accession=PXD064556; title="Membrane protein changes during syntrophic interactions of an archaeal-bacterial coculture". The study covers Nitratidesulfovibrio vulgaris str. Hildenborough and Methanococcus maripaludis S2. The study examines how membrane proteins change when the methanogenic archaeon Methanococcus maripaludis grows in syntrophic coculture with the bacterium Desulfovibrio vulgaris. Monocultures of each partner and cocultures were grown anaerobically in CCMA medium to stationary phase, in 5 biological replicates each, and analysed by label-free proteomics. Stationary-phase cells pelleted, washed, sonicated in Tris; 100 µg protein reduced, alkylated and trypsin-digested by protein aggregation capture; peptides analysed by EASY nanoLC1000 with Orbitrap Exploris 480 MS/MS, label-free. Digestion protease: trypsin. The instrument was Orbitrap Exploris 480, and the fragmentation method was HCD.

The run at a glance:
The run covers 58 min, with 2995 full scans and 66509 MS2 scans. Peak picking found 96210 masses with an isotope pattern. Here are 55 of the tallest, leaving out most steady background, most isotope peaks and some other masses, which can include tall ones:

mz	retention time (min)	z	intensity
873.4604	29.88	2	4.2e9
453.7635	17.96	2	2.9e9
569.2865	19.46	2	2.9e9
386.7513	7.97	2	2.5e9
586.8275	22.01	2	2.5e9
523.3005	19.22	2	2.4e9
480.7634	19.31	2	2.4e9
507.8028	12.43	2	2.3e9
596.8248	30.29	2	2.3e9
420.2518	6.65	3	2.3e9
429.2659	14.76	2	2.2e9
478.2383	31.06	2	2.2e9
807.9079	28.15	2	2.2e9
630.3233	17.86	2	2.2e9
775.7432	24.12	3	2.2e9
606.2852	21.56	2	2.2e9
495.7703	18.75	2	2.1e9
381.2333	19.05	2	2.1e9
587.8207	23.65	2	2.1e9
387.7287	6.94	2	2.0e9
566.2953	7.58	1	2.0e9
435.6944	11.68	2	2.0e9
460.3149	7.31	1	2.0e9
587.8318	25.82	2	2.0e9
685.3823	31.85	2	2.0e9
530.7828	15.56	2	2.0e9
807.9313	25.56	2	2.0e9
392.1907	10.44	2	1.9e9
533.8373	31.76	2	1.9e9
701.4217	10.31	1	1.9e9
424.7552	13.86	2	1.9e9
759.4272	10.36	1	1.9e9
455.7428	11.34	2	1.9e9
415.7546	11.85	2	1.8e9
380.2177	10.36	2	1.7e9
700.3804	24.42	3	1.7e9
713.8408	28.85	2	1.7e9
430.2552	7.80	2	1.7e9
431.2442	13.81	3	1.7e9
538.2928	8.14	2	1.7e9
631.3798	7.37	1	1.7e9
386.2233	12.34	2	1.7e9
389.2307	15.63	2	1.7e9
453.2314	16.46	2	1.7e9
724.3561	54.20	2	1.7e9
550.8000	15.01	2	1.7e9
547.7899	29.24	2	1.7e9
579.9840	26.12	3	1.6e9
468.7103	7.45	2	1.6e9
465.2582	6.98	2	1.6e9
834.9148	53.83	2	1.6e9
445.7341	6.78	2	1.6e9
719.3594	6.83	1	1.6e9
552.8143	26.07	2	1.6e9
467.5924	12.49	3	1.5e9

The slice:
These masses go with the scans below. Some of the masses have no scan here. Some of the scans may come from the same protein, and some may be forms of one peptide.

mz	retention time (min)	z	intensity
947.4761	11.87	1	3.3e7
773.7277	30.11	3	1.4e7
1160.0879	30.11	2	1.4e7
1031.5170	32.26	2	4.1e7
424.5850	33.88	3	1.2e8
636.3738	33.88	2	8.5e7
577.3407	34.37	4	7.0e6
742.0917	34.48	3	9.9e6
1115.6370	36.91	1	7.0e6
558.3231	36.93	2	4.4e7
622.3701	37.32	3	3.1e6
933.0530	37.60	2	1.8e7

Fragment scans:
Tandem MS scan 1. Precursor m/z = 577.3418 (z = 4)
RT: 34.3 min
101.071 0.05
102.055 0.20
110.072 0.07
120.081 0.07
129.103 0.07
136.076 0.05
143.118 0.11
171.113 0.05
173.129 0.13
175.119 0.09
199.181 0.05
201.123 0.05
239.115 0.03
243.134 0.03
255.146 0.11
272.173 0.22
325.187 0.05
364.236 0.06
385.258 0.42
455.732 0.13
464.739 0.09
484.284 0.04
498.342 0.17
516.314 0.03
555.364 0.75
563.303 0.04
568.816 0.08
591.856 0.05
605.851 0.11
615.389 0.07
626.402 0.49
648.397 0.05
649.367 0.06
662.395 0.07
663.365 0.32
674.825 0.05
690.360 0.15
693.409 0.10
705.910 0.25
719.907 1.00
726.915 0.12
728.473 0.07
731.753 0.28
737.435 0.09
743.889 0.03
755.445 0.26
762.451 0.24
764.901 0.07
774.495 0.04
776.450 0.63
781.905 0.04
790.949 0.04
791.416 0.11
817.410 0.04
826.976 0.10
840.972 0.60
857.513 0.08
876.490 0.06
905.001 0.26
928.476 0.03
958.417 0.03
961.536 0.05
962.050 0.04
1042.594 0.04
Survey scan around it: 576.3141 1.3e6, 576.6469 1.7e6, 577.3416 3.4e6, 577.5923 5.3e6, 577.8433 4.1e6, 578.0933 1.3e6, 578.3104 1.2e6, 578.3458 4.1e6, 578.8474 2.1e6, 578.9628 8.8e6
Likeliest peptide: IDGRDTTTVRPILIEAGILPR [almost certain]
Ions assigned:
E immonium	102.055
internal-GI-CO	143.118
internal-GI	171.113
y1	175.119
a2	201.123
internal-IE	243.134
y2-NH3	255.146
y2	272.173
y3	385.258
y4	498.342
y5	555.364
y6	626.402
b12^2	663.365
y19^3	693.409
b13^2	719.907
y20^3	731.753
y7-H2O	737.435
y7	755.445
y14^2	774.495
b14^2	776.450
b15^2	840.972
b16^2	876.490
b17^2	905.001
b18^2	961.536

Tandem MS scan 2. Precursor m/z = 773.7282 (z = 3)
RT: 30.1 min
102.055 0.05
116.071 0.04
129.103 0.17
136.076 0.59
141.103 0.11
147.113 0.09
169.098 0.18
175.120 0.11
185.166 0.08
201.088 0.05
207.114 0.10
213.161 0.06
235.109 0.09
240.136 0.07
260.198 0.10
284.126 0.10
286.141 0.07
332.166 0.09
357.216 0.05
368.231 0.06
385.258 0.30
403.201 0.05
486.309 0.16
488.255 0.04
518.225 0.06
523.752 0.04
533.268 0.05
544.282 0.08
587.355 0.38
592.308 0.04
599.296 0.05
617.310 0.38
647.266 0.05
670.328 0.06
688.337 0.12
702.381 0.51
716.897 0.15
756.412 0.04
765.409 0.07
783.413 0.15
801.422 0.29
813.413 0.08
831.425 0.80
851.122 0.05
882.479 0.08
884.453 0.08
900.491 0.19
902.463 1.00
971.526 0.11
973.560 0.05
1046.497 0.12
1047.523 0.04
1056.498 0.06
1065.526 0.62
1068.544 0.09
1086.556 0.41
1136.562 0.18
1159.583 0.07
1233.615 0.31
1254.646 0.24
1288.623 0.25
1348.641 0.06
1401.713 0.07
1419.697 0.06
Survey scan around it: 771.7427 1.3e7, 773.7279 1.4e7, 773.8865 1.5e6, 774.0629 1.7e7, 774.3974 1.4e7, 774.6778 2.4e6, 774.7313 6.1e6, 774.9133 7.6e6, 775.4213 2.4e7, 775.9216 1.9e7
Likeliest peptide: EKVMEALVADPAYAEDTTPLR [almost certain]
Ions assigned:
a1	102.055
Y immonium	136.076
internal-PA-CO	141.103
internal-PA	169.098
y1	175.120
internal-LV-CO	185.166
internal-EA	201.088
internal-AY-CO	207.114
internal-LV	213.161
internal-AY	235.109
b2-H2O	240.136
internal-ADP	284.126
internal-VAD	286.141
b3	357.216
y3-NH3	368.231
y3	385.258
internal-PAYA	403.201
y4	486.309
b4	488.255
y9^2	533.268
y5	587.355
b11^2	592.308
y11^2	617.310
internal-PAYAED	647.266
b6-H2O	670.328
b6	688.337
y6	702.381
b7-H2O	783.413
b7	801.422
y7-H2O	813.413
y7	831.425
b8-H2O	882.479
y8-H2O	884.453
b8	900.491
y8	902.463
b9	971.526
y9-H2O	1047.523
y9	1065.526
b10-H2O	1068.544
b10	1086.556
y10	1136.562
y11	1233.615
b12	1254.646
y12	1348.641
Likely co-fragmented peptide: DAGLREGAFELEIK [z=2] - y1 147.113, y2 260.198, b10 1046.497, b11 1159.583, b12 1288.623, b13 1401.713

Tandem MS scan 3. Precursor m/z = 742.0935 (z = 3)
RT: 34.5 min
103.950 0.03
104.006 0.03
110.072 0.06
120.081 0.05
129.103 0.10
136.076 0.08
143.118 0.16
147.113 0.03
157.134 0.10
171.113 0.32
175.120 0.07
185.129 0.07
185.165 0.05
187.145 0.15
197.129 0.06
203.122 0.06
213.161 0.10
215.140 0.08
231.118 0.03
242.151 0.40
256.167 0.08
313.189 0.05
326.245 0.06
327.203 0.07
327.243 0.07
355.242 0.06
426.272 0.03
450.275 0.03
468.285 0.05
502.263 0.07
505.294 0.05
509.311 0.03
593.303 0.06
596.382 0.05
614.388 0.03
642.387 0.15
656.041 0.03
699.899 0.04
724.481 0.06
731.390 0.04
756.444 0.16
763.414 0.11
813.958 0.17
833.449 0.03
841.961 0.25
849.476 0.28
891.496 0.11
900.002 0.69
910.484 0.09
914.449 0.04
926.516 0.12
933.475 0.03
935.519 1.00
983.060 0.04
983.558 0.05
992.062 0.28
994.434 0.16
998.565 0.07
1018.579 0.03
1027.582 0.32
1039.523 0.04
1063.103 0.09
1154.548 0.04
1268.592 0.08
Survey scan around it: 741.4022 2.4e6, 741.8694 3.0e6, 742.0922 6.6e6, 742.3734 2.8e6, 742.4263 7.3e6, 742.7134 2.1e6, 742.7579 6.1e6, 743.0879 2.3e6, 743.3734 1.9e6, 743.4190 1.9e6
Likeliest peptide: VAALATADLDVALRIPEKMAR [almost certain]
Ions assigned:
a2	143.118
internal-AL-CO	157.134
b2	171.113
y1	175.120
internal-AL	185.129
b3	242.151
internal-AAL	256.167
internal-AALA	327.203
b5	426.272
internal-IPEK	468.285
y4	505.294
b6-H2O	509.311
y11^2	642.387
y12^2	699.899
y6	731.390
y13^2	756.444
y14^2	813.958
y15^2	849.476
y16^2	900.002
y17-H2O^2	926.516
y17^2	935.519
y18-H2O^2	983.060
y8-NH3	983.558
y18^2	992.062
y19-H2O^2	1018.579
y19^2	1027.582
y20^2	1063.103

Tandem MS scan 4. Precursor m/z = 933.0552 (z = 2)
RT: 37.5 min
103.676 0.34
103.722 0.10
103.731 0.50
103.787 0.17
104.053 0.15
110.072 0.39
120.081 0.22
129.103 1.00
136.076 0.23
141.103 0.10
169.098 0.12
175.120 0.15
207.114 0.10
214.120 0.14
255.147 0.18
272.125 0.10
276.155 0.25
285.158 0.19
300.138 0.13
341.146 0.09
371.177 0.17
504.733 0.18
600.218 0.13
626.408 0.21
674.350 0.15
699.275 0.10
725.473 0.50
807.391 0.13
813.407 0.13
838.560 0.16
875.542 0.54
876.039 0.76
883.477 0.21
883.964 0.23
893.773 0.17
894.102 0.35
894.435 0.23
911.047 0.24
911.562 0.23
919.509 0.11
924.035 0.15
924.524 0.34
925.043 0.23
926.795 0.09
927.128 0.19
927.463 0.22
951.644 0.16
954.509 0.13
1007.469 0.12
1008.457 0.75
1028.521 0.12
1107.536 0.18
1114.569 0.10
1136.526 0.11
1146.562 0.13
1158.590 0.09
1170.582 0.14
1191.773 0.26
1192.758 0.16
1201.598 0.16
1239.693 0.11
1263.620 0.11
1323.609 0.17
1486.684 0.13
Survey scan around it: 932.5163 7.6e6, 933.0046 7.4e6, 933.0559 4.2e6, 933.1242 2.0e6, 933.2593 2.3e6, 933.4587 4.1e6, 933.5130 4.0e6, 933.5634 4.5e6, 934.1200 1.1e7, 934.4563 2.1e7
Likeliest peptide: DTTTVRPILIEAGILPR [highly likely]
Ions assigned:
y1	175.120
y2-NH3	255.147
y6	626.408
b6	674.350
y16^2	875.542
y16^2+i	876.039
prec-H2O^2	924.035
prec-NH3^2	924.524
b11	1239.693

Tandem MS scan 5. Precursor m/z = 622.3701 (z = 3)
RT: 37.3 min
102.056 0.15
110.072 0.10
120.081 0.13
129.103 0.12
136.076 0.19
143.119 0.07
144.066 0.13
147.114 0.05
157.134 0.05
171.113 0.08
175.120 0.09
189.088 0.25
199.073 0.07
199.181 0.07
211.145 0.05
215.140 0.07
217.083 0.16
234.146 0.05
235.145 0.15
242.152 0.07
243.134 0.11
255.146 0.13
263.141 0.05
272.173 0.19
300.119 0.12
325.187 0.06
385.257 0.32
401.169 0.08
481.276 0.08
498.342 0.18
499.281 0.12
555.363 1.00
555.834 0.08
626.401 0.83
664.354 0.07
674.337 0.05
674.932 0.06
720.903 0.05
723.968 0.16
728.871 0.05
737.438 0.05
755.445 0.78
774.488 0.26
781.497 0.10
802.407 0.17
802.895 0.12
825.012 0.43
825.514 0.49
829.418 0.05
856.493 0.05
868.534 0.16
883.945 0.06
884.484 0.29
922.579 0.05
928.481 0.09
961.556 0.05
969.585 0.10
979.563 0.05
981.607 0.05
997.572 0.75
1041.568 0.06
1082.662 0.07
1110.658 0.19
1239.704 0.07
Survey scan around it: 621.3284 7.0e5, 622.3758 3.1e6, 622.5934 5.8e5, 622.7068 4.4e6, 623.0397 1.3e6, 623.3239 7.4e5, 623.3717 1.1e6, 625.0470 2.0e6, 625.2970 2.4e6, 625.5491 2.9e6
The same neutral mass as scan 4, at another charge and at about the same time. Recurring here: that scan's b11, y1 and y6.
Likeliest peptide: DTTTVRPILIEAGILPR [almost certain]
Ions assigned:
E immonium	102.056
internal-GI-CO	143.119
internal-GI	171.113
y1	175.120
a2	189.088
b2-H2O	199.073
internal-PI	211.145
internal-IE-CO	215.140
b2	217.083
internal-AGI	242.152
internal-IE	243.134
y2-NH3	255.146
y2	272.173
b3-H2O	300.119
y3	385.257
b4-H2O	401.169
y4	498.342
y5	555.363
b10^2	555.834
y6	626.401
y13^2	723.968
y7-H2O	737.438
y7	755.445
y14^2	774.488
y15^2	825.012
y15^2+i	825.514
a8	856.493
y8	868.534
b8	884.484
b9-H2O	979.563
y9	981.607
b9	997.572
a10	1082.662
b10	1110.658
b11	1239.704

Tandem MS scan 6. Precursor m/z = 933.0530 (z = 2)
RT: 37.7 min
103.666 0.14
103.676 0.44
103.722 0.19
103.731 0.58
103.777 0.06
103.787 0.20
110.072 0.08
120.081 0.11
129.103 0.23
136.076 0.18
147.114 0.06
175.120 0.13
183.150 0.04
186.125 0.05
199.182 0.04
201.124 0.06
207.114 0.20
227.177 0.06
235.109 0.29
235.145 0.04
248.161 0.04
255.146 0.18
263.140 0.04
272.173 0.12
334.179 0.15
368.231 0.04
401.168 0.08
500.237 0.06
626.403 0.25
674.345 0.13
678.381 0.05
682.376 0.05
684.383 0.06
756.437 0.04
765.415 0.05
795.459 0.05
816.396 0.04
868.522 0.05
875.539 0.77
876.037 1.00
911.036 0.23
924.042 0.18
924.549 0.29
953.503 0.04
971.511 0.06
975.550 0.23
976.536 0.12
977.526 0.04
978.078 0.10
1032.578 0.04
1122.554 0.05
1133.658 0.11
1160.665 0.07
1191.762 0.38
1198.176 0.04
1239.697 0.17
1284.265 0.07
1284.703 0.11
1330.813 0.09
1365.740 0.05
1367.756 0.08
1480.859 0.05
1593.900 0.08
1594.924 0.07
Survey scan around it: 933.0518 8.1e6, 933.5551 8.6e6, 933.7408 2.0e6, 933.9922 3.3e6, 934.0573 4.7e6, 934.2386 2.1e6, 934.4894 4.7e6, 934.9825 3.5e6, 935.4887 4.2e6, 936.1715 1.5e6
Same neutral mass as scan 5, in a different charge state and at about the same time. The peaks in common include that scan's b11, y1, y2, y6 and y8.
Likeliest peptide: DTTTVRPILIEAGILPR [almost certain]
Ions assigned:
y1	175.120
y2-NH3	255.146
y2	272.173
y3-NH3	368.231
b4-H2O	401.168
b5-H2O	500.237
y6	626.403
b6	674.345
b13^2	684.383
y8	868.522
y16^2	875.539
y16^2+i	876.037
prec-H2O^2	924.042
prec-NH3^2	924.549
y11	1191.762
b11	1239.697
y12-NH3	1330.813
b13	1367.756
b14	1480.859
b15	1593.900

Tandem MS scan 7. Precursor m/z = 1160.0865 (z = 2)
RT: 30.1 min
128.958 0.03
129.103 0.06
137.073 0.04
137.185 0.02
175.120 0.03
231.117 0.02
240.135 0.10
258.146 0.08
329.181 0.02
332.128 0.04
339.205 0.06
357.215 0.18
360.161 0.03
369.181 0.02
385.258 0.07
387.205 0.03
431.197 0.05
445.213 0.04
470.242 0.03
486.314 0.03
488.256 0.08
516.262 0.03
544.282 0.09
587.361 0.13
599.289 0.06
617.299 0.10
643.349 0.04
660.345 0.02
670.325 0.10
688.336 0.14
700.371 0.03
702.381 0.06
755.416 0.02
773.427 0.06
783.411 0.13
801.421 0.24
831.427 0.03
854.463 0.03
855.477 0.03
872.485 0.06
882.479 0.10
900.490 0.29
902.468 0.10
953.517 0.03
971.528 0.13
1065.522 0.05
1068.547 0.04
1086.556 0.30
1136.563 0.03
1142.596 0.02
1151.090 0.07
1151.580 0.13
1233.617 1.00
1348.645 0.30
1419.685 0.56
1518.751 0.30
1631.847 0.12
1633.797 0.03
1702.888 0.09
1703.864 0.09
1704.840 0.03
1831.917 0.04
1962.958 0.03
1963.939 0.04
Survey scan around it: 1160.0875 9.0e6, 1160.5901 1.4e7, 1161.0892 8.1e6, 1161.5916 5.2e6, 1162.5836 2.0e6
The same neutral mass as scan 2, in a different charge state and at about the same time. The peaks in common include scan 2's y3, y6, y7, y8, y9, y10, y11 and y12.
Likeliest peptide: EKVMEALVADPAYAEDTTPLR [almost certain]
Ions assigned:
y1	175.120
internal-VM	231.117
b2-H2O	240.135
b2	258.146
internal-MEA	332.128
b3-H2O	339.205
b3	357.215
internal-VME	360.161
y3	385.258
internal-VMEA	431.197
internal-MEAL	445.213
b4-H2O	470.242
b4	488.256
b5-H2O	599.289
b5	617.299
a6	660.345
b6-H2O	670.325
b6	688.336
y6	702.381
a7	773.427
b7-H2O	783.411
b7	801.421
y7	831.427
b8-H2O	882.479
b8	900.490
y8	902.468
b9-H2O	953.517
b9	971.528
y9	1065.522
b10-H2O	1068.547
b10	1086.556
y10	1136.563
prec-H2O^2	1151.090
prec-NH3^2	1151.580
y11	1233.617
y12	1348.645
y13	1419.685
y14	1518.751
y15	1631.847
y16	1702.888
y17	1831.917
y18	1962.958

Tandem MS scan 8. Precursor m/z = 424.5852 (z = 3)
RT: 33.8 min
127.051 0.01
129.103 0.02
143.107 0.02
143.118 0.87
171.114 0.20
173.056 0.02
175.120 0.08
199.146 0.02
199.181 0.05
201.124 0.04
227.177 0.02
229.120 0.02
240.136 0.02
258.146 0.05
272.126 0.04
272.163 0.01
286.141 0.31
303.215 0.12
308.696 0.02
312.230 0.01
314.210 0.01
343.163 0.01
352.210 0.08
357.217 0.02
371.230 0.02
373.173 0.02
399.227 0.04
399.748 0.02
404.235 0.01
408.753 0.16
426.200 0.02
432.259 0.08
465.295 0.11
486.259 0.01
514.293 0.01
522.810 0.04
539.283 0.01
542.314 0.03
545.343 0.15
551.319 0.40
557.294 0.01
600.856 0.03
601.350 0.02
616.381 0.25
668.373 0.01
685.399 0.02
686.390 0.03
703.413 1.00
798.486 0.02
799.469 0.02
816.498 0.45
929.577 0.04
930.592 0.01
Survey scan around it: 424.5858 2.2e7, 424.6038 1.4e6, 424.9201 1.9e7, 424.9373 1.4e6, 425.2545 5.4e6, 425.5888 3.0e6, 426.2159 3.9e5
Likeliest peptide: AVGDILSALEKR [almost certain]
Ions assigned:
a2	143.118
b2	171.114
internal-GD	173.056
y1	175.120
internal-IL-CO	199.181
internal-LS	201.124
internal-IL	227.177
internal-DI	229.120
internal-EK-H2O	240.136
internal-EK	258.146
internal-VGD	272.126
internal-LSA	272.163
internal-GDI	286.141
y2	303.215
y5^2	308.696
internal-ILS	314.210
b4	343.163
y6^2	352.210
internal-LEK	371.230
internal-GDIL	399.227
y7-H2O^2	399.748
y7^2	408.753
y3	432.259
y8^2	465.295
y9-NH3^2	514.293
y9^2	522.810
y10-H2O^2	542.314
y4	545.343
y10^2	551.319
y11^2	600.856
y5	616.381
y6-H2O	685.399
y6-NH3	686.390
y6	703.413
y7-H2O	798.486
y7-NH3	799.469
y7	816.498
y8	929.577

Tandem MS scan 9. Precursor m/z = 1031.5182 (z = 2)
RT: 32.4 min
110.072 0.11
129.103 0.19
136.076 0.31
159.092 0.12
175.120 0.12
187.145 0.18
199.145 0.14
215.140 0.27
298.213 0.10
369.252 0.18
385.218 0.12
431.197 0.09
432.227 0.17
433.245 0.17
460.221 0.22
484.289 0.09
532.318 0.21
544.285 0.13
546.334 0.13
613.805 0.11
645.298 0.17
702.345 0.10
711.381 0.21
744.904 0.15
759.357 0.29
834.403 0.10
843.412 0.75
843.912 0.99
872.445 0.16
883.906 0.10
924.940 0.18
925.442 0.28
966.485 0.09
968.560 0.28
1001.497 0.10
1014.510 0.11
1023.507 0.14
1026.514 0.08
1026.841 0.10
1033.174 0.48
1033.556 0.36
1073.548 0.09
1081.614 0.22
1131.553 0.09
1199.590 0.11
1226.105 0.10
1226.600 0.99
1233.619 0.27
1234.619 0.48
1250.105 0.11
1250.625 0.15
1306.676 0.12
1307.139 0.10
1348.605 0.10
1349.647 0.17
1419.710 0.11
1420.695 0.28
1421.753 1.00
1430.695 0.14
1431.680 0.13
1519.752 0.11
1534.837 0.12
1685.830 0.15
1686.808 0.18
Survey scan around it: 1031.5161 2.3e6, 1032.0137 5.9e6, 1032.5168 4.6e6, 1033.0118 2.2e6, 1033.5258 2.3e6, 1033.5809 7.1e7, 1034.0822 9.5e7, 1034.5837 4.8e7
Relative to scan 7, this peptide measures about 257.14 Da lighter. Shared peaks include that scan's y1 and y11. Shifted by that mass: that scan's b6 to 431.197 (b4 here), b7 to 544.285 (b5 here).
Likeliest peptide: VMEALVADPAYAEDTTPLR [about even]
Ions assigned:
Y immonium	136.076
y1	175.120
b4	431.197
b5	544.285
y16-NH3^2	843.412
y16-NH3^2+i	843.912
y11	1233.619
y16-NH3	1685.830

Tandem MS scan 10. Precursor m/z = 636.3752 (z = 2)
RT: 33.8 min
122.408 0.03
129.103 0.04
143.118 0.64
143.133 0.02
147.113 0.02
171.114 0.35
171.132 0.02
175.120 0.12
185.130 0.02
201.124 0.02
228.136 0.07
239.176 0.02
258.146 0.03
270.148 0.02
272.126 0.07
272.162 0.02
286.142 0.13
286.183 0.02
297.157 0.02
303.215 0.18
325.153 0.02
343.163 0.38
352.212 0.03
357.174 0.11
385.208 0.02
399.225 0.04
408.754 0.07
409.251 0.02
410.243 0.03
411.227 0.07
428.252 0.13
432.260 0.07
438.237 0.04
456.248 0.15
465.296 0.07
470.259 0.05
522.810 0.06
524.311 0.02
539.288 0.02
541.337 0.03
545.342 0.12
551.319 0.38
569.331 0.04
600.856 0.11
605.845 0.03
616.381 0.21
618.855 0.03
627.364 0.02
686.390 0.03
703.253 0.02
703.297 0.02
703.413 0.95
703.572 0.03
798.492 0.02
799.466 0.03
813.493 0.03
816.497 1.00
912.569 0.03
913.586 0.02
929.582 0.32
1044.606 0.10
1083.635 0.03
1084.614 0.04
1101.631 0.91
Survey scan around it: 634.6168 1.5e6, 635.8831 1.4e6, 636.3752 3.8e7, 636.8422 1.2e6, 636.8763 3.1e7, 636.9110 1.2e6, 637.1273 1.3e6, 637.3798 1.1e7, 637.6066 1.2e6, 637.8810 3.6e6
The same neutral mass as scan 8, in a different charge state and at about the same time. Recurring here: that scan's y6^2, y7, y7^2, y8, y8^2, y9^2, y10^2 and y11^2.
Likeliest peptide: AVGDILSALEKR [almost certain]
Ions assigned:
a2	143.118
b2	171.114
y1	175.120
internal-AL	185.130
internal-LS	201.124
b3	228.136
internal-EK	258.146
internal-VGD	272.126
internal-LSA	272.162
internal-GDI	286.142
y2	303.215
b4-H2O	325.153
b4	343.163
y6^2	352.212
internal-VGDI	385.208
internal-GDIL	399.225
y7^2	408.754
a5	428.252
y3	432.260
b5-H2O	438.237
b5	456.248
y8^2	465.296
y9^2	522.810
a6	541.337
y4	545.342
y10^2	551.319
b6	569.331
y11^2	600.856
y5	616.381
prec-H2O^2	627.364
y6-NH3	686.390
y6	703.413
y7-H2O	798.492
y7-NH3	799.466
y7	816.497
y8	929.582
y9	1044.606
y10-NH3	1084.614
y10	1101.631

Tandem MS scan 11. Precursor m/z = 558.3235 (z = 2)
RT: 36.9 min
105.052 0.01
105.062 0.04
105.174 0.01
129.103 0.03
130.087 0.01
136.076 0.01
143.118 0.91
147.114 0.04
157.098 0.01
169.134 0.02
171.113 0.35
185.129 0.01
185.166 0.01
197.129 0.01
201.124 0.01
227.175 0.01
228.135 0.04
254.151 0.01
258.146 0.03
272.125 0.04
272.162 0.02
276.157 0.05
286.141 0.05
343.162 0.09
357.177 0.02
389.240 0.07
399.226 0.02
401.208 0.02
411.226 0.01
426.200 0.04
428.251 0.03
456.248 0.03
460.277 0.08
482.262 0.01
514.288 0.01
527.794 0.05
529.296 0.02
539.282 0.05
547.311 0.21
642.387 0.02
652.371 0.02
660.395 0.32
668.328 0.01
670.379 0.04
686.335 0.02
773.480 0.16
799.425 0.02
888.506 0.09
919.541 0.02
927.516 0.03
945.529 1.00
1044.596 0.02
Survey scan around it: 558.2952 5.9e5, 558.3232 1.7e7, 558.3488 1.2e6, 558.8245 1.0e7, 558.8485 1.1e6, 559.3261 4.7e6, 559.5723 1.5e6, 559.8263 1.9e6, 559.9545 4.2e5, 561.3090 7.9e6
Compared with scan 8, the neutral mass is about 156.10 Da lighter. The peaks in common include scan 8's b2 and b4. Moved by the same mass: scan 8's y2 to 147.114 (y1 here), y3 to 276.157 (y2 here), y4 to 389.240 (y3 here), y5 to 460.277 (y4 here), y6 to 547.311 (y5 here).
Likeliest peptide: AVGDILSALEK [almost certain]
Ions assigned:
y1-H2O	129.103
y1-NH3	130.087
a2	143.118
y1	147.114
internal-VG	157.098
b2	171.113
internal-AL	185.129
internal-LS	201.124
internal-IL	227.175
b3	228.135
internal-LSA-H2O	254.151
y2-H2O	258.146
internal-VGD	272.125
internal-LSA	272.162
y2	276.157
internal-GDI	286.141
b4	343.162
y3	389.240
internal-GDIL	399.226
internal-SALE	401.208
a5	428.251
b5	456.248
y4	460.277
y10-NH3^2	514.288
y5-H2O	529.296
y5	547.311
y6-H2O	642.387
y6	660.395
y7	773.480
y8	888.506
y9-H2O	927.516
y9	945.529
y10	1044.596

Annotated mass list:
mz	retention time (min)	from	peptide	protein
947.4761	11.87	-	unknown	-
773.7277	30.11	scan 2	EKVMEALVADPAYAEDTTPLR	pnp
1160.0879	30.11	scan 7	EKVMEALVADPAYAEDTTPLR	pnp
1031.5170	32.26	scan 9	VMEALVADPAYAEDTTPLR (uncertain)	pnp, if the peptide is right
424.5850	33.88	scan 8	AVGDILSALEKR	pnp
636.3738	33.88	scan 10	AVGDILSALEKR	pnp
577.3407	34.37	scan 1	IDGRDTTTVRPILIEAGILPR	pnp
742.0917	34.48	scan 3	VAALATADLDVALRIPEKMAR	pnp
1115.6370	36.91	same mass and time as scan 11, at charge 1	AVGDILSALEK	pnp
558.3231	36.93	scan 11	AVGDILSALEK	pnp
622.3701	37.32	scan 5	DTTTVRPILIEAGILPR	pnp
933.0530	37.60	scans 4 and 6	DTTTVRPILIEAGILPR	pnp

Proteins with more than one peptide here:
- Scans 1, 2, 3, 4, 5, 6, 7, 8, 10 and 11: 6 peptides of Polyribonucleotide nucleotidyltransferase (pnp, Q72ER6, Nitratidesulfovibrio vulgaris). These scans cover residues 249-269, 278-310 and 323-343 of its 760 residues. Scan 9 may belong here too.